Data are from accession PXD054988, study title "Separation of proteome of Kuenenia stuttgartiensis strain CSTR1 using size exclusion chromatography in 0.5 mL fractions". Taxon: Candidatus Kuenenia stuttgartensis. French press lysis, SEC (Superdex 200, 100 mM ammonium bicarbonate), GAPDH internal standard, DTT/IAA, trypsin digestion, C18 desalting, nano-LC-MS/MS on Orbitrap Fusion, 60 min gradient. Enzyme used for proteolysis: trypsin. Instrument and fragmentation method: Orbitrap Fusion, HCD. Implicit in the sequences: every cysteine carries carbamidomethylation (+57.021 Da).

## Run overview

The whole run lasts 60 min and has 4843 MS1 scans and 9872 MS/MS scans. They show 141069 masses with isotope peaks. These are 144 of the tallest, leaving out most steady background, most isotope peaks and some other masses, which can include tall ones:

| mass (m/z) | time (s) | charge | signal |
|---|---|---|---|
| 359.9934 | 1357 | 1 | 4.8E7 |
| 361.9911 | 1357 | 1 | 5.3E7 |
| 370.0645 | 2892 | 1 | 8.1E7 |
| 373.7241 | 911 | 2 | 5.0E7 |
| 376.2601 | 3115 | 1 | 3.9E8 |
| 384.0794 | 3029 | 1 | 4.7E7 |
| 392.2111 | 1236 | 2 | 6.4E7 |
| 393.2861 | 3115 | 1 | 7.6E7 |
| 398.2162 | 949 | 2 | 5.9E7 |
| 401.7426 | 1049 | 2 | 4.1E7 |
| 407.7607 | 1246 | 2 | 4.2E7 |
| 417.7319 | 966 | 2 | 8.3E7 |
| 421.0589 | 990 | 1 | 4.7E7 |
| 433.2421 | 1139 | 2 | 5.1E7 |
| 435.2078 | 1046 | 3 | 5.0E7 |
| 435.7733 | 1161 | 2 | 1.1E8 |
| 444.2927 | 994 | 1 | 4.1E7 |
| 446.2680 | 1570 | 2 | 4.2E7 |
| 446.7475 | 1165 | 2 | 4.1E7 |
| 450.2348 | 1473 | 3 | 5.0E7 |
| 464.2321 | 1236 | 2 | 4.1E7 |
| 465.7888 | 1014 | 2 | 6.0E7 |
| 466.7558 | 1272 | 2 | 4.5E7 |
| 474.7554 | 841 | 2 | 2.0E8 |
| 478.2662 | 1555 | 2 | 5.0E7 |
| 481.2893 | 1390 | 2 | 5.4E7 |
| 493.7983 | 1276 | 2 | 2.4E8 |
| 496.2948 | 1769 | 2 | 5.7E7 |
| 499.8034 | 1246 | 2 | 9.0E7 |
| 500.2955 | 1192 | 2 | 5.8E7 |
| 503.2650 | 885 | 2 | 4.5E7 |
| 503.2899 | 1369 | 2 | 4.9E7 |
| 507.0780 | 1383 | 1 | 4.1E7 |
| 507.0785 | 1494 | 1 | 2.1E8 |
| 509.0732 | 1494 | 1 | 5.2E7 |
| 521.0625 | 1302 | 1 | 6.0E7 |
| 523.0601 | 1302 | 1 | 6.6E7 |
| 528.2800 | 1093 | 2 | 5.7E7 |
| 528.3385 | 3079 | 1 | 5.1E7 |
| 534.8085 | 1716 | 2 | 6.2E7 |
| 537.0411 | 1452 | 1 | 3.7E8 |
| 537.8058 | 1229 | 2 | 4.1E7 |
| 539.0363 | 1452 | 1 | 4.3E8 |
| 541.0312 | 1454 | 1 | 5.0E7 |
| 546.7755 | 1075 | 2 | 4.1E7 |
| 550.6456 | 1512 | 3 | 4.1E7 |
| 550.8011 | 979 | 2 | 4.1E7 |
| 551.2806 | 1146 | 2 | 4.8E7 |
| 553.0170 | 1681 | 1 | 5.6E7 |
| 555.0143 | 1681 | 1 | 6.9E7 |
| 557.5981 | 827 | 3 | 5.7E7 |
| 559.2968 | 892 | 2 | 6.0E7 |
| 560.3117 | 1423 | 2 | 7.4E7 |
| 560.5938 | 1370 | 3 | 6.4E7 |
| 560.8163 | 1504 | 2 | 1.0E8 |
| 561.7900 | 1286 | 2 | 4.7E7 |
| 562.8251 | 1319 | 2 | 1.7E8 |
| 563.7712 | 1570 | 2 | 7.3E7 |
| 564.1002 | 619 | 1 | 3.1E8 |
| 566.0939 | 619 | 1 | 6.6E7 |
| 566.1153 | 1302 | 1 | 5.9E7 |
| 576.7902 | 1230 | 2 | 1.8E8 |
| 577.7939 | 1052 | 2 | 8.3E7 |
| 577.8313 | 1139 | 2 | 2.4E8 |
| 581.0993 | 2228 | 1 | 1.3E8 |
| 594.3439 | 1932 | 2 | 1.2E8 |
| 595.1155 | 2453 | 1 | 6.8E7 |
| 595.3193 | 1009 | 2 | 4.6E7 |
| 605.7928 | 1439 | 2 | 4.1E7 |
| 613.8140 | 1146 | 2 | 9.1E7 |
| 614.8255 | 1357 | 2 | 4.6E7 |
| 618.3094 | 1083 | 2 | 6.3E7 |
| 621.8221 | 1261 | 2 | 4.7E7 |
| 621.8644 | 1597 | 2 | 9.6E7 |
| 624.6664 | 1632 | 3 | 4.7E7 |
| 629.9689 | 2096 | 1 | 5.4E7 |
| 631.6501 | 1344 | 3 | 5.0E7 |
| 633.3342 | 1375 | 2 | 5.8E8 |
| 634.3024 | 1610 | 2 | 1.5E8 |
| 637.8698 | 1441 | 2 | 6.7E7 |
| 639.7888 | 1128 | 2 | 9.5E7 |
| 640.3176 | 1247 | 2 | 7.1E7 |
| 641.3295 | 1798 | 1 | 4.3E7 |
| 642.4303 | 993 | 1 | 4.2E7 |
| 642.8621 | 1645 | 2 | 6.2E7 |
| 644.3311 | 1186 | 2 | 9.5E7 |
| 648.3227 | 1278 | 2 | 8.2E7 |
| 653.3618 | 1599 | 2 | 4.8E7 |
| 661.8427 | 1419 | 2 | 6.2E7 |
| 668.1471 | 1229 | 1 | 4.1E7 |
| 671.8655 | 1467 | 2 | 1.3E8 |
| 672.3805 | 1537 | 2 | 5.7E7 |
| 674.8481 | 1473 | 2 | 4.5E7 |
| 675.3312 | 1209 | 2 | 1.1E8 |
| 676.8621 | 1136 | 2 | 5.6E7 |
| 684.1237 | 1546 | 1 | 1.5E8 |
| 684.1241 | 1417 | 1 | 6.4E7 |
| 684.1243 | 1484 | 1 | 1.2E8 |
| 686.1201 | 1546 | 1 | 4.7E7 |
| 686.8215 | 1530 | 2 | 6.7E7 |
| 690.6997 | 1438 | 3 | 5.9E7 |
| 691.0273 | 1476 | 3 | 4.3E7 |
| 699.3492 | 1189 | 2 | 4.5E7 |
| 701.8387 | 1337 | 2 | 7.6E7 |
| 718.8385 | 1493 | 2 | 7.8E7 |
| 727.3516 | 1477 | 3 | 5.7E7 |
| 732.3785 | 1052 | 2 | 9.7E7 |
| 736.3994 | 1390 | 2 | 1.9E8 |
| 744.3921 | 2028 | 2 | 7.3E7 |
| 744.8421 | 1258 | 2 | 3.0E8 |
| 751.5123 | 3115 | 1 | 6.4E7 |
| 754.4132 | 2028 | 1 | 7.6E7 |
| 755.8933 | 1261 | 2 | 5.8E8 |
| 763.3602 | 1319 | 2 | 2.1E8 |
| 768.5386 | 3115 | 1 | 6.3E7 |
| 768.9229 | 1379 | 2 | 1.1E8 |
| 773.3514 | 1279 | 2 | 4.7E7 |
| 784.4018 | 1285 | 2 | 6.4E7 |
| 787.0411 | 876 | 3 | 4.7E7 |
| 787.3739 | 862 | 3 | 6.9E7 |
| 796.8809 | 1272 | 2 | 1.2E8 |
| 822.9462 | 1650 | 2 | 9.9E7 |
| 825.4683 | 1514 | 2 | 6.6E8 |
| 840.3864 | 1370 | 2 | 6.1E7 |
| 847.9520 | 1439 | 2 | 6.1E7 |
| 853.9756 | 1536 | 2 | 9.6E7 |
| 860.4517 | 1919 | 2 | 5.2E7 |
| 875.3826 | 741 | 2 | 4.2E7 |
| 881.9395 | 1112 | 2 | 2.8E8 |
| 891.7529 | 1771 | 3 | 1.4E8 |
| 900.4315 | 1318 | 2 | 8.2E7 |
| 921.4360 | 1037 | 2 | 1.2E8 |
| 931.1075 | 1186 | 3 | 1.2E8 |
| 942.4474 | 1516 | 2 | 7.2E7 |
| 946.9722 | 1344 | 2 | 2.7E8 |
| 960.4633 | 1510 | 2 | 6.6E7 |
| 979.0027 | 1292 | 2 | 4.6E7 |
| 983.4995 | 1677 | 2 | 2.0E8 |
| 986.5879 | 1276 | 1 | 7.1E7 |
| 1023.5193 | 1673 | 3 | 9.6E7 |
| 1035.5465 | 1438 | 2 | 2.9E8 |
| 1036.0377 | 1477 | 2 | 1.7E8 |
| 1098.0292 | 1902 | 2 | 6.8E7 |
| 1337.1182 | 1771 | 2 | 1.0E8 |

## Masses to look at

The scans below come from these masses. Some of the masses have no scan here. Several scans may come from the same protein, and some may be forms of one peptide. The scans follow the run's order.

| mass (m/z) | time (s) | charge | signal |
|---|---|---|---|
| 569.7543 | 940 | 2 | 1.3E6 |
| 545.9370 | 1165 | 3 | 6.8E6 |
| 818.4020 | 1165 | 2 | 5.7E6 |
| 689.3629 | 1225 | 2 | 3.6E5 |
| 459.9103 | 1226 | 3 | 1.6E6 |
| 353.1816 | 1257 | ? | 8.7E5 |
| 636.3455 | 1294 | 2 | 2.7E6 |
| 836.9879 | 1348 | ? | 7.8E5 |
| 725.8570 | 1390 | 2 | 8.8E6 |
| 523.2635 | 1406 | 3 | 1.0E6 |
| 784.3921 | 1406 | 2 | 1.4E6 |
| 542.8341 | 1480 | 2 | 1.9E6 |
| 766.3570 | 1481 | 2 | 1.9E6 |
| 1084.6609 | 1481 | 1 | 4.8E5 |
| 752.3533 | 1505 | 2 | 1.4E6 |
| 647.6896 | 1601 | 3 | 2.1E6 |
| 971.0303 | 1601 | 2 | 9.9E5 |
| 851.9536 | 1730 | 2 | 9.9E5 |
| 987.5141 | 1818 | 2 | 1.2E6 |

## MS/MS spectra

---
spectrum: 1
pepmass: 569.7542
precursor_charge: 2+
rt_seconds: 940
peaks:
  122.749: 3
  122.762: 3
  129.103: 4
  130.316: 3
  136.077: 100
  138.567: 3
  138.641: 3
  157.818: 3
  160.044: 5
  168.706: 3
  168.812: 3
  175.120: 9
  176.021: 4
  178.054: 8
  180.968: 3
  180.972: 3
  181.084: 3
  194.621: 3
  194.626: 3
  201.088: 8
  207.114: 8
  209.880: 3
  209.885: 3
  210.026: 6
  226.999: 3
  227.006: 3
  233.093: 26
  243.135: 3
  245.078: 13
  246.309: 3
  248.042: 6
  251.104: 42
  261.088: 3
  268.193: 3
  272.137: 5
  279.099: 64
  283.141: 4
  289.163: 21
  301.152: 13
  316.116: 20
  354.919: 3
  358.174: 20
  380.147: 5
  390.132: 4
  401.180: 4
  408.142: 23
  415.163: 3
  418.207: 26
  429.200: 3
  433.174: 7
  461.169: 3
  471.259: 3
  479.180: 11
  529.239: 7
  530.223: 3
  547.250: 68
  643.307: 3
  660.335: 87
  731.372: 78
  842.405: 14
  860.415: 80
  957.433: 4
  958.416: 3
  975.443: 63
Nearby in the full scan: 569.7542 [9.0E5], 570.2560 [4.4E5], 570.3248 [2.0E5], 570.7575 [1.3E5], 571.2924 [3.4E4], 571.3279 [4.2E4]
Best match: YDEALEENR
Certainty: very strong
From: Uncharacterized protein (kustc0695, Q1PW29, Kuenenia stuttgartiensis)
Annotation:
immonium Y	136.077
y(1)	175.120
int(EA)	201.088
int(LE)	243.135
int(DE)	245.078
a(2)	251.104
b(2)-H2O	261.088
y(2)-NH3	272.137
b(2)	279.099
y(2)	289.163
int(DEA)	316.116
a(3)	380.147
b(3)-H2O	390.132
y(3)-NH3	401.180
b(3)	408.142
y(3)	418.207
int(DEAL)	429.200
b(4)-H2O	461.169
b(4)	479.180
y(4)-H2O	529.239
y(4)-NH3	530.223
y(4)	547.250
y(5)-NH3	643.307
y(5)	660.335
y(6)	731.372
y(7)-H2O	842.405
y(7)	860.415
y(8)-H2O	957.433
y(8)-NH3	958.416
y(8)	975.443

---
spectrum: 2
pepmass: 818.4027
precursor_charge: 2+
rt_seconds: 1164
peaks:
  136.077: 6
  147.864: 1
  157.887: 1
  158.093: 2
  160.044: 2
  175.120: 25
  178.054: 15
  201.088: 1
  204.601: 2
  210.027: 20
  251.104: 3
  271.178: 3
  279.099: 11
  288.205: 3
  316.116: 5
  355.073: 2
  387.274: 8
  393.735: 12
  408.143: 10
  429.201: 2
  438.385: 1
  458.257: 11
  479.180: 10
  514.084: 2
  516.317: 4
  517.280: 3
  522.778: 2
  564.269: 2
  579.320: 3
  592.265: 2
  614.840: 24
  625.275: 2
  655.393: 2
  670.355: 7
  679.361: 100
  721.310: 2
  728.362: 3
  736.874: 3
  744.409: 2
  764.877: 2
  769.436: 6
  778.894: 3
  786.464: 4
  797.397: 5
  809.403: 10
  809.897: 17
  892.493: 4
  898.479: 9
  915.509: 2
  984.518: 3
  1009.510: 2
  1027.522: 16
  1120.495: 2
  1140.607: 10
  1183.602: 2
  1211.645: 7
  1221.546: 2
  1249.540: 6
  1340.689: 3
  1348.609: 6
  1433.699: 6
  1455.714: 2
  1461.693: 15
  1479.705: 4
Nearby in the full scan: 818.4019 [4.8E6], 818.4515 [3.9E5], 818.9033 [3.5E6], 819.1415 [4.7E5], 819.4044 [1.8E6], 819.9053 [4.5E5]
Relative to scan 1, the neutral mass is about 497.30 Da heavier. Recurring here: scan 1's b(2), b(3), b(4) and y(1). Moved by the same mass: that scan's y(2) to 786.464 (y(6) here), y(3) to 915.509 (y(7) here).
Best match: YDEALEENREVLR
Certainty: very strong
From: Uncharacterized protein (kustc0695, Q1PW29, Kuenenia stuttgartiensis)
Annotation:
immonium Y	136.077
y(1)-NH3	158.093
y(1)	175.120
int(EA)	201.088
a(2)	251.104
y(2)-NH3	271.178
b(2)	279.099
y(2)	288.205
int(DEA)	316.116
y(3)	387.274
y(6) 2+	393.735
b(3)	408.143
int(DEAL)	429.201
y(7) 2+	458.257
b(4)	479.180
y(4)	516.317
y(8) 2+	522.778
a(5)	564.269
y(9) 2+	579.320
b(5)	592.265
y(10) 2+	614.840
b(10) 2+	625.275
y(5)-NH3	655.393
y(11)-H2O 2+	670.355
y(11) 2+	679.361
b(6)	721.310
y(12)-NH3 2+	728.362
y(12) 2+	736.874
y(6)-NH3	769.436
y(6)	786.464
prec-H2O 2+	809.403
prec-NH3 2+	809.897
y(7)-NH3	898.479
y(7)	915.509
y(8)-NH3	1027.522
b(9)	1120.495
y(9)-NH3	1140.607
y(10)-NH3	1211.645
a(10)	1221.546
b(10)	1249.540
y(11)-NH3	1340.689
b(11)	1348.609
a(12)	1433.699
y(12)-NH3	1455.714
b(12)	1461.693

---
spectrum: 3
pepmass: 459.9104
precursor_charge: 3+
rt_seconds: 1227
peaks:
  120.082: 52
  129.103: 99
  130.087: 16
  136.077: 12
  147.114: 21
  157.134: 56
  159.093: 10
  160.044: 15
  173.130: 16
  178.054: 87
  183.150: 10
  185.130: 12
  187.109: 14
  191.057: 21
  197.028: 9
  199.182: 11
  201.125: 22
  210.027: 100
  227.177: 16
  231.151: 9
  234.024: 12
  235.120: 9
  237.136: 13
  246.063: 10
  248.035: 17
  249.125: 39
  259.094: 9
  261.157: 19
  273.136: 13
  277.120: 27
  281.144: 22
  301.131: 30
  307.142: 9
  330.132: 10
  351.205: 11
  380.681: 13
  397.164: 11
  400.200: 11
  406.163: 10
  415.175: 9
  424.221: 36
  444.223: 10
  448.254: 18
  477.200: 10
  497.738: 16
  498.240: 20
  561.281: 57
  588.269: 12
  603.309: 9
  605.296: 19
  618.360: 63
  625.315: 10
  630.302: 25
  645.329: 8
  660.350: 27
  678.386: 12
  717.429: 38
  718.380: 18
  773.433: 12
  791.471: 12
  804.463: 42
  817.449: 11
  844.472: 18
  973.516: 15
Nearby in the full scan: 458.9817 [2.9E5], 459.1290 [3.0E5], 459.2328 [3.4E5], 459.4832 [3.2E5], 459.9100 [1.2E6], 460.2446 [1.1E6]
Best match: KFEEALVHYNK
Certainty: very strong
From: Uncharacterized protein (kustc0695, Q1PW29, Kuenenia stuttgartiensis)
Annotation:
immonium F	120.082
y(1)-H2O	129.103
y(1)-NH3	130.087
immonium Y	136.077
y(1)	147.114
y(2)	261.157
y(4) 2+	281.144
int(EEA)	330.132
int(VHY)	400.200
int(FEE)	406.163
int(HYN)	415.175
y(3)	424.221
int(FEEA)	477.200
y(4)	561.281
b(5)-NH3	588.269
b(5)	605.296
y(10) 2+	625.315
y(5)	660.350
b(6)	718.380
y(6)	773.433
b(7)	817.449
y(7)	844.472
y(8)	973.516

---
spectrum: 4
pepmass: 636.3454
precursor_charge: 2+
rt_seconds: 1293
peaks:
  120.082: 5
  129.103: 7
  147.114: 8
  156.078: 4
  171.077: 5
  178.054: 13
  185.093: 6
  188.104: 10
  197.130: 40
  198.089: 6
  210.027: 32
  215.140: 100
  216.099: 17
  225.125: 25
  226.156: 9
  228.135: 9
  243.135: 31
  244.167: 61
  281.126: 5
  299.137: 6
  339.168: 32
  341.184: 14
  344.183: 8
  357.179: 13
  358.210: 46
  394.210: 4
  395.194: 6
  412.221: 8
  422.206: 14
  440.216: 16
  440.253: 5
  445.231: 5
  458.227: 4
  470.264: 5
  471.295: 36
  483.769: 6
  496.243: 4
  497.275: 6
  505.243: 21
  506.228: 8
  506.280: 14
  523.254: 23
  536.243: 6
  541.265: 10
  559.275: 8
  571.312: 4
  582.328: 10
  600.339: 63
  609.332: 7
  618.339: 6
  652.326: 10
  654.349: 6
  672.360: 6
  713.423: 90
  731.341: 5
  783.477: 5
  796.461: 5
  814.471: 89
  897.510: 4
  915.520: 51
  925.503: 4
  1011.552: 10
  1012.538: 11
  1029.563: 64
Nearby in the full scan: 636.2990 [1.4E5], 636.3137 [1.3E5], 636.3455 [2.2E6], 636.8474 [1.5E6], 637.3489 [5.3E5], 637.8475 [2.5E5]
Best match: ELNTTLEINPK
Certainty: very strong
From: Uncharacterized protein (kustc0695, Q1PW29, Kuenenia stuttgartiensis)
Annotation:
y(1)-H2O	129.103
y(1)	147.114
int(NT-CO)	188.104
int(NT-H2O)	198.089
a(2)	215.140
int(NT)	216.099
b(2)-H2O	225.125
y(2)-H2O	226.156
int(LN)	228.135
b(2)	243.135
y(2)	244.167
b(3)-H2O	339.168
y(3)-NH3	341.184
int(TLE)	344.183
b(3)	357.179
y(3)	358.210
b(4)-H2O	440.216
int(TTLE)	445.231
b(4)	458.227
int(LEIN)	470.264
y(4)	471.295
y(9)-H2O 2+	506.280
b(5)-H2O	541.265
b(5)	559.275
y(5)-H2O	582.328
y(5)	600.339
b(6)-H2O	654.349
b(6)	672.360
y(6)	713.423
y(7)-H2O	796.461
y(7)	814.471
y(8)-H2O	897.510
y(8)	915.520
y(9)-H2O	1011.552
y(9)-NH3	1012.538
y(9)	1029.563

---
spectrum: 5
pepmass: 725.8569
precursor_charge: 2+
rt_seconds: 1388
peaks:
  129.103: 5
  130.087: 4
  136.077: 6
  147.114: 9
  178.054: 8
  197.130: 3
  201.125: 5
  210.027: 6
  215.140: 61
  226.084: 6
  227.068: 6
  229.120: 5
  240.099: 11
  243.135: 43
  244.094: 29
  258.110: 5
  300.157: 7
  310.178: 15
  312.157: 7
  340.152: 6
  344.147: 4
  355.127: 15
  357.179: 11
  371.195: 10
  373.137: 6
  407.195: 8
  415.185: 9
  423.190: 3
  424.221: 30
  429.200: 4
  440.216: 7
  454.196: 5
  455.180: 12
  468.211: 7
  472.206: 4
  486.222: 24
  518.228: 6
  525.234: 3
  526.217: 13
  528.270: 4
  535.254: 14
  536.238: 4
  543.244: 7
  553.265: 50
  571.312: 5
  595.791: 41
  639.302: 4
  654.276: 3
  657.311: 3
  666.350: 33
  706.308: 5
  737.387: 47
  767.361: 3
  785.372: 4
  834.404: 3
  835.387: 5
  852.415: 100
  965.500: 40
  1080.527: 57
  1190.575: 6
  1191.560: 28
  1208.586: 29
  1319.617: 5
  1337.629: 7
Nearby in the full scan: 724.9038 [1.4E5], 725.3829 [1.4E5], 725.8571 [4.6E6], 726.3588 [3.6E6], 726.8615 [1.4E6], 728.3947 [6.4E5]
Best match: LEQDIDAIENYK
Certainty: very strong
From: Uncharacterized protein (kustc0695, Q1PW29, Kuenenia stuttgartiensis)
Annotation:
y(1)-H2O	129.103
y(1)-NH3	130.087
immonium Y	136.077
y(1)	147.114
int(DI-CO)	201.125
a(2)	215.140
int(DI)	229.120
int(EQ-H2O)	240.099
b(2)	243.135
int(QD)	244.094
int(EQ)	258.110
int(IDA)	300.157
y(2)	310.178
int(DID)	344.147
int(EQD-H2O)	355.127
int(QDI)	357.179
b(3)	371.195
int(EQD)	373.137
y(3)-NH3	407.195
int(DIDA)	415.185
y(3)	424.221
int(DAIE)	429.200
b(4)-H2O	468.211
int(QDID)	472.206
b(4)	486.222
y(4)-H2O	535.254
y(4)-NH3	536.238
y(4)	553.265
y(10)-H2O 2+	595.791
y(5)	666.350
y(6)	737.387
b(7)-H2O	767.361
b(7)	785.372
y(7)-H2O	834.404
y(7)-NH3	835.387
y(7)	852.415
y(8)	965.500
y(9)	1080.527
y(10)-H2O	1190.575
y(10)-NH3	1191.560
y(10)	1208.586
y(11)-H2O	1319.617
y(11)	1337.629

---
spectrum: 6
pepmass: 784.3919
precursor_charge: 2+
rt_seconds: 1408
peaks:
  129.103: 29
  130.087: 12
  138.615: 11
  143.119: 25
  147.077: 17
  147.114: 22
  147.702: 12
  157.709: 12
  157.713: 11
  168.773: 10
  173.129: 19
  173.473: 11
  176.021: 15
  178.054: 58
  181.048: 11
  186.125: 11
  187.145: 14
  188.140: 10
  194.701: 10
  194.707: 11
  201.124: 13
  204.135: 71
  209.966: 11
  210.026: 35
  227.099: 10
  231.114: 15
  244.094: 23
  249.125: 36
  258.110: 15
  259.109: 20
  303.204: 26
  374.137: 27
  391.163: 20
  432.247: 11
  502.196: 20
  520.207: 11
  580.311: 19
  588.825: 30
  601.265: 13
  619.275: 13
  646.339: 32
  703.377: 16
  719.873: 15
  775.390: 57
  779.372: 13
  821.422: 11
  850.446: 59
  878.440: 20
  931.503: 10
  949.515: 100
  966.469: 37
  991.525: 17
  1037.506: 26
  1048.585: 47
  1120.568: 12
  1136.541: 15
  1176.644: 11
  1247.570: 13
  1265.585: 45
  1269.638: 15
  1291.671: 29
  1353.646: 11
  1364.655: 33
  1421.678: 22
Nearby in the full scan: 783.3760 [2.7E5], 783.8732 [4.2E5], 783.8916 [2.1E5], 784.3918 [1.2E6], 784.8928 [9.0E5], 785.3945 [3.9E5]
Best match: EFDQVVFRDEVGK
Certainty: very strong
From: Peptidyl-prolyl cis-trans isomerase C (Rotamase C) (ppiC, Q1Q6H8, Kuenenia stuttgartiensis)
Annotation:
y(1)-H2O	129.103
y(1)-NH3	130.087
y(1)	147.114
y(2)-H2O	186.125
y(2)	204.135
int(DQ)	244.094
a(2)	249.125
b(2)-H2O	259.109
y(3)	303.204
b(3)-H2O	374.137
int(FDQ)	391.163
y(4)	432.247
b(4)-H2O	502.196
b(4)	520.207
y(10)-NH3 2+	580.311
y(10) 2+	588.825
b(5)-H2O	601.265
b(5)	619.275
y(11) 2+	646.339
y(6)	703.377
y(12) 2+	719.873
prec-H2O 2+	775.390
y(7)	850.446
y(8)-H2O	931.503
y(8)	949.515
y(9)	1048.585
b(9)	1136.541
y(10)	1176.644
b(10)-H2O	1247.570
b(10)	1265.585
y(11)	1291.671
b(11)	1364.655
b(12)	1421.678

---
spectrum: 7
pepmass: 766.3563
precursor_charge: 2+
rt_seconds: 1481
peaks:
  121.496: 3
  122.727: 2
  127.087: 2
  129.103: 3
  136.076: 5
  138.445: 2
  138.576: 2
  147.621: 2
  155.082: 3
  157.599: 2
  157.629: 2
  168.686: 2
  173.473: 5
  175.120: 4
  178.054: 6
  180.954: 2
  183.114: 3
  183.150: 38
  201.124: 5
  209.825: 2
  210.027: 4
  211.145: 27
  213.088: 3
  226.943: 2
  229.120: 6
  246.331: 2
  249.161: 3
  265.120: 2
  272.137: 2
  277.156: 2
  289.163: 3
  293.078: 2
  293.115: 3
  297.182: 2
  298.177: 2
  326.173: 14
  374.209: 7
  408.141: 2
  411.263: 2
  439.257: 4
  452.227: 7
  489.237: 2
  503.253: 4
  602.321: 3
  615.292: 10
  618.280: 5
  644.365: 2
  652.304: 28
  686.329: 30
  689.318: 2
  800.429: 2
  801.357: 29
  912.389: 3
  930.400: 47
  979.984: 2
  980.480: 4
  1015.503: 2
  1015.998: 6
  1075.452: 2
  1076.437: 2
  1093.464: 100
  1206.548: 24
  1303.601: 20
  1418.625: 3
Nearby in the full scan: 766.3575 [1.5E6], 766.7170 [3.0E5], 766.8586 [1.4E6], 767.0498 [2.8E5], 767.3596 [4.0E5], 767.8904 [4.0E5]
Best match: IDPLYEDAYYNR
Certainty: very strong
From: Uncharacterized protein (kustc0695, Q1PW29, Kuenenia stuttgartiensis)
Annotation:
immonium Y	136.076
y(1)	175.120
int(PL-CO)	183.150
a(2)	201.124
int(PL)	211.145
int(DP)	213.088
b(2)	229.120
int(LY-CO)	249.161
int(YE-CO)	265.120
y(2)-NH3	272.137
int(LY)	277.156
y(2)	289.163
int(YE)	293.115
a(3)	298.177
b(3)	326.173
int(PLY)	374.209
int(YED)	408.141
a(4)	411.263
b(4)	439.257
y(3)	452.227
int(DPLY)	489.237
int(PLYE)	503.253
b(5)	602.321
y(4)	615.292
int(PLYED)	618.280
y(10) 2+	652.304
y(5)	686.329
int(PLYEDA)	689.318
y(6)	801.357
y(7)-H2O	912.389
y(7)	930.400
y(8)-H2O	1075.452
y(8)-NH3	1076.437
y(8)	1093.464
y(9)	1206.548
y(10)	1303.601
y(11)	1418.625

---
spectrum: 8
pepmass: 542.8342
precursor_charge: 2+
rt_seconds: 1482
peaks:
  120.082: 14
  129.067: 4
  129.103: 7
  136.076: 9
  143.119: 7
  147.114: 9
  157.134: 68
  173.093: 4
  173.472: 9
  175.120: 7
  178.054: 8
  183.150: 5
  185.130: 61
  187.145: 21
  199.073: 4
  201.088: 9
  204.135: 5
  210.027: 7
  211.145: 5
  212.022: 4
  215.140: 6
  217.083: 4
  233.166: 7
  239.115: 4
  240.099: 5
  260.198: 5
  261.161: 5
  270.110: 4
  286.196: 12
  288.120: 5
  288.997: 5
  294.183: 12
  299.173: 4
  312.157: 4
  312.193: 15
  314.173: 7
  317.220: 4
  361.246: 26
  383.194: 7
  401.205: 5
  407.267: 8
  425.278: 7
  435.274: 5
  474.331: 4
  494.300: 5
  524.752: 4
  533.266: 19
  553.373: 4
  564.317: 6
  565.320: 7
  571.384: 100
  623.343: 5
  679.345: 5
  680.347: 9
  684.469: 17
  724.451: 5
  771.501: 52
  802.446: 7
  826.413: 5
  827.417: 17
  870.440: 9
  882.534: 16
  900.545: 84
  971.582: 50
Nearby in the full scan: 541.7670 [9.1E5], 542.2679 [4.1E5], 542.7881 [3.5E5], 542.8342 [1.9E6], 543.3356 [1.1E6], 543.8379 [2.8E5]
Best match: LAESLPITIK
Certainty: very strong
From: Similar to nickel insertase (AcsF) of CODH/ACS complex (acsF, Q1PYX5, Kuenenia stuttgartiensis)
Annotation:
y(1)-H2O	129.103
y(1)	147.114
a(2)	157.134
int(AE-CO)	173.093
int(LP-CO)	183.150
b(2)	185.130
int(IT-CO)	187.145
int(ES-H2O)	199.073
int(AE)	201.088
int(LP)	211.145
int(IT)	215.140
int(ES)	217.083
y(2)	260.198
int(AES-H2O)	270.110
y(5) 2+	286.196
int(AES)	288.120
int(PIT-H2O)	294.183
int(PIT)	312.193
b(3)	314.173
y(3)	361.246
b(4)-H2O	383.194
b(4)	401.205
int(LPIT)	425.278
y(4)	474.331
y(5)-H2O	553.373
y(5)	571.384
y(6)	684.469
y(7)	771.501
y(8)-H2O	882.534
y(8)	900.545
y(9)	971.582
Looks chimeric with: QQFDEFLR (2+, m/z 541.77): y(1) 175.120, y(3) 435.274, y(4) 564.317, y(5) 679.345, y(6) 826.413

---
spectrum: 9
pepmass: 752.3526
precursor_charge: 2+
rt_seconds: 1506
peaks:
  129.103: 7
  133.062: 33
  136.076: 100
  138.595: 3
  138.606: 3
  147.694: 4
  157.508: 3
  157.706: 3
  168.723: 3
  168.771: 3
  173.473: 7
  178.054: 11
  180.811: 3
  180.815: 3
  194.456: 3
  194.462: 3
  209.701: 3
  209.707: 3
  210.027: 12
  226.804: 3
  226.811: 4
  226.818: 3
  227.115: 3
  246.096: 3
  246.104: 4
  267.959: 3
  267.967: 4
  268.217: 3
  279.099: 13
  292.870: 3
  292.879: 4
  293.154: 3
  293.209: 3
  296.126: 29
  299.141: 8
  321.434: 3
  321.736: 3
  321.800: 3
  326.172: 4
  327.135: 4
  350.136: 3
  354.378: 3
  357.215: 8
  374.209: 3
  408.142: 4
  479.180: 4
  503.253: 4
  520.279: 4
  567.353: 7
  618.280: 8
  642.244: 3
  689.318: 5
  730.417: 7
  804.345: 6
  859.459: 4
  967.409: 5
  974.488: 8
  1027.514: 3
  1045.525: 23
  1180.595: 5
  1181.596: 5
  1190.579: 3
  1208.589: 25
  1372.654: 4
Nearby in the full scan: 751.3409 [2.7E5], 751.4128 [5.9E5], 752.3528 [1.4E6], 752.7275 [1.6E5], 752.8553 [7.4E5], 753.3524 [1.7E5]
Best match: KIDPLYEDAYYN
Certainty: very strong
From: Uncharacterized protein (kustc0695, Q1PW29, Kuenenia stuttgartiensis)
Annotation:
y(1)	133.062
immonium Y	136.076
y(2)-NH3	279.099
y(2)	296.126
int(YY-CO)	299.141
int(IDP)	326.172
int(YY)	327.135
int(DAY)	350.136
b(3)	357.215
int(PLY)	374.209
int(YED)	408.142
int(YEDA)	479.180
int(PLYE)	503.253
b(5)	567.353
int(PLYED)	618.280
int(PLYEDA)	689.318
b(6)	730.417
b(7)	859.459
b(8)	974.488
b(9)-H2O	1027.514
b(9)	1045.525
a(10)	1180.595
a(10) isotope	1181.596
b(10)-H2O	1190.579
b(10)	1208.589

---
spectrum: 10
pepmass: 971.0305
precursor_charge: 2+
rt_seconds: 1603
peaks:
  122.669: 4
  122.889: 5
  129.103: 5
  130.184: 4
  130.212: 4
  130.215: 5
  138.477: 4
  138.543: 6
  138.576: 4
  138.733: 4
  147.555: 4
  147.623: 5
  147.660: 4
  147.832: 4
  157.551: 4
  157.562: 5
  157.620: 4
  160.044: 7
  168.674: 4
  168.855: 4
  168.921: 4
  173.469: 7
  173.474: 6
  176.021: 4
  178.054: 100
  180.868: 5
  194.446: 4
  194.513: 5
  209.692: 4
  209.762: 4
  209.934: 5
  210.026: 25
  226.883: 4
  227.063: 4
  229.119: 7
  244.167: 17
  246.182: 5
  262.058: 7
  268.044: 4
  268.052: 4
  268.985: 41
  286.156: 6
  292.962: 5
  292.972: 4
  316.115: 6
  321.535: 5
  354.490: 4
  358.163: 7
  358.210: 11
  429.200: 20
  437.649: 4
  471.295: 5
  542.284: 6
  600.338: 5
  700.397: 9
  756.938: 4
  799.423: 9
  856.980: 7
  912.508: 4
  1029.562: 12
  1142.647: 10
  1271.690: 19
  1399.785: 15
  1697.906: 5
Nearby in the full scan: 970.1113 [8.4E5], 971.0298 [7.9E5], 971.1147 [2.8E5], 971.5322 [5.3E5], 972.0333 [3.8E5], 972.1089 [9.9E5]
Compared with scan 4, this peptide measures about 669.37 Da heavier. Recurring here: that scan's y(2), y(3), y(4), y(5) and y(9). Shifted by that mass: that scan's b(2) to 912.508 (b(8) here).
Best match: IDEAIKELNTTLEINPK
Certainty: very strong
From: Uncharacterized protein (kustc0695, Q1PW29, Kuenenia stuttgartiensis)
Annotation:
y(1)-H2O	129.103
b(2)	229.119
y(2)	244.167
int(DEA)	316.115
b(3)	358.163
y(3)	358.210
b(4)	429.200
y(4)	471.295
b(5)	542.284
y(5)	600.338
y(12) 2+	700.397
y(13) 2+	756.938
b(7)	799.423
y(15) 2+	856.980
b(8)	912.508
y(9)	1029.562
y(10)	1142.647
y(11)	1271.690
y(12)	1399.785
b(15)	1697.906

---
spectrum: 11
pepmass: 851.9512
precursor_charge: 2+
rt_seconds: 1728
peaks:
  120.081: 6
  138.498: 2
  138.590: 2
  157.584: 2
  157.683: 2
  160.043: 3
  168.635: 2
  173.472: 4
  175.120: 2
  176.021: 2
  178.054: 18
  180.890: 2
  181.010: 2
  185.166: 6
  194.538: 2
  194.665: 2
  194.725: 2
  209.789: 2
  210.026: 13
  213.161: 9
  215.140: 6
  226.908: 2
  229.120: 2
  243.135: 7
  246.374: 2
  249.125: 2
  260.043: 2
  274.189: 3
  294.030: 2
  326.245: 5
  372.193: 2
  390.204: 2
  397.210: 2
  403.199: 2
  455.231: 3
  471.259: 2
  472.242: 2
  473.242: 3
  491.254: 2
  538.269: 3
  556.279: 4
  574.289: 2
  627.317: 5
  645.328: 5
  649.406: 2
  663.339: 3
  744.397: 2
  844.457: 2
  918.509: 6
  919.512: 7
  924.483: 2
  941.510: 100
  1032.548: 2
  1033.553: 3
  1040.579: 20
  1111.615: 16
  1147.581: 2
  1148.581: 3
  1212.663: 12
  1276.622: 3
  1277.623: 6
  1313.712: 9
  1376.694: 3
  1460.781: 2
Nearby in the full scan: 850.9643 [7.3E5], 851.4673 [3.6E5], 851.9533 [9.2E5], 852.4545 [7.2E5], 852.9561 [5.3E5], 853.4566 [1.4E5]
Best match: ELFTTAVPALQEEVR
Certainty: very strong
From: Uncharacterized protein (kustc0695, Q1PW29, Kuenenia stuttgartiensis)
Annotation:
immonium F	120.081
y(1)	175.120
a(2)	215.140
int(EV)	229.120
b(2)	243.135
int(FT)	249.125
y(2)	274.189
b(3)-H2O	372.193
b(3)	390.204
y(8) 2+	471.259
b(4)-H2O	473.242
b(4)	491.254
b(5)-H2O	574.289
b(6)-H2O	645.328
b(6)	663.339
b(7)-H2O	744.397
y(7)	844.457
y(8)-NH3	924.483
y(8)	941.510
y(9)	1040.579
y(10)	1111.615
y(11)	1212.663
y(12)	1313.712
y(13)	1460.781

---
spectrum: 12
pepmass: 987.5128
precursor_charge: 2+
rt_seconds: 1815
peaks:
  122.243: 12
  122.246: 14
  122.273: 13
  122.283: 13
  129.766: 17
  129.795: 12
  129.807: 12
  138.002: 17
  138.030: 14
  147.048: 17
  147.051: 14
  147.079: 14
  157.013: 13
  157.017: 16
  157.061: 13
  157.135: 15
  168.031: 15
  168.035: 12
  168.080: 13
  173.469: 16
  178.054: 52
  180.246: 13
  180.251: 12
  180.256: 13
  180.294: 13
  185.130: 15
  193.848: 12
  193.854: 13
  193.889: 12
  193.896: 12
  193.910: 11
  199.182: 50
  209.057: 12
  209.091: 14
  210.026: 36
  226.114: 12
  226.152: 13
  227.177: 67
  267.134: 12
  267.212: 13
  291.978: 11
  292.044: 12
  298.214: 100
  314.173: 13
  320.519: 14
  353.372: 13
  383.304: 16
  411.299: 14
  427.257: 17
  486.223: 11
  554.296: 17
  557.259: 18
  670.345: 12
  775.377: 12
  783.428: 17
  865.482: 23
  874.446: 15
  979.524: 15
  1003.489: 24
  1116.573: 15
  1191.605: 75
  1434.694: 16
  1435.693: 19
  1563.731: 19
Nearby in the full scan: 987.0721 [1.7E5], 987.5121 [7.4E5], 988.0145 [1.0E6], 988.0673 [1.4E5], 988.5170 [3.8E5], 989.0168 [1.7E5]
Best match: IIAIENEPDNPLTHVELG
Certainty: strong
From: Uncharacterized protein (kustc0695, Q1PW29, Kuenenia stuttgartiensis)
Annotation:
a(2)	199.182
b(2)	227.177
b(3)	298.214
int(AIE)	314.173
a(4)	383.304
b(4)	411.299
int(IAIE)	427.257
int(IENE)	486.223
y(5)	554.296
b(7)	783.428
y(8)	865.482
y(9)	979.524
y(11)	1191.605
y(13)	1434.694
y(13) isotope	1435.693
y(14)	1563.731

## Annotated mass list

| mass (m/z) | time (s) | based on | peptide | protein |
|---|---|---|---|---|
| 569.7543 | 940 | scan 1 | YDEALEENR | Uncharacterized protein (Q1PW29) |
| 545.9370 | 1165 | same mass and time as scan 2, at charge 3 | YDEALEENREVLR | Uncharacterized protein (Q1PW29) |
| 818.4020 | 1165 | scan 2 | YDEALEENREVLR | Uncharacterized protein (Q1PW29) |
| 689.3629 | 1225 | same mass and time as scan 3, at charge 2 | KFEEALVHYNK | Uncharacterized protein (Q1PW29) |
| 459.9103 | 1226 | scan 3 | KFEEALVHYNK | Uncharacterized protein (Q1PW29) |
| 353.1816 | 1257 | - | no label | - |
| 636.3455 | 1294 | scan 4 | ELNTTLEINPK | Uncharacterized protein (Q1PW29) |
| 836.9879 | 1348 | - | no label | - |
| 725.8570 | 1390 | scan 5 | LEQDIDAIENYK | Uncharacterized protein (Q1PW29) |
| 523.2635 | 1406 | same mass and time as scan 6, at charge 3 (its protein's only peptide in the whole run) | EFDQVVFRDEVGK | ppiC (rests on one peptide) |
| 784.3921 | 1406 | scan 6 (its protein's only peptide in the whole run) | EFDQVVFRDEVGK | ppiC (rests on one peptide) |
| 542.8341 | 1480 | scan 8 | LAESLPITIK | acsF |
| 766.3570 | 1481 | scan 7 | IDPLYEDAYYNR | Uncharacterized protein (Q1PW29) |
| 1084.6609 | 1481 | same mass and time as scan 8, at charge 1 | LAESLPITIK | acsF |
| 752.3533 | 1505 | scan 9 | KIDPLYEDAYYN | Uncharacterized protein (Q1PW29) |
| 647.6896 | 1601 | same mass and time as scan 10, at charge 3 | IDEAIKELNTTLEINPK | Uncharacterized protein (Q1PW29) |
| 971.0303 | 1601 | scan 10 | IDEAIKELNTTLEINPK | Uncharacterized protein (Q1PW29) |
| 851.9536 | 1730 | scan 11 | ELFTTAVPALQEEVR | Uncharacterized protein (Q1PW29) |
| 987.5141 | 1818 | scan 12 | IIAIENEPDNPLTHVELG | Uncharacterized protein (Q1PW29) |

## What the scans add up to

- Scans 1, 2, 3, 4, 5, 7, 9, 10, 11 and 12: 10 peptides of Uncharacterized protein (kustc0695, Q1PW29, Kuenenia stuttgartiensis). These scans cover residues 146-163, 169-180, 240-256, 273-283, 308-320, 355-367 and 410-424 of its 433 residues.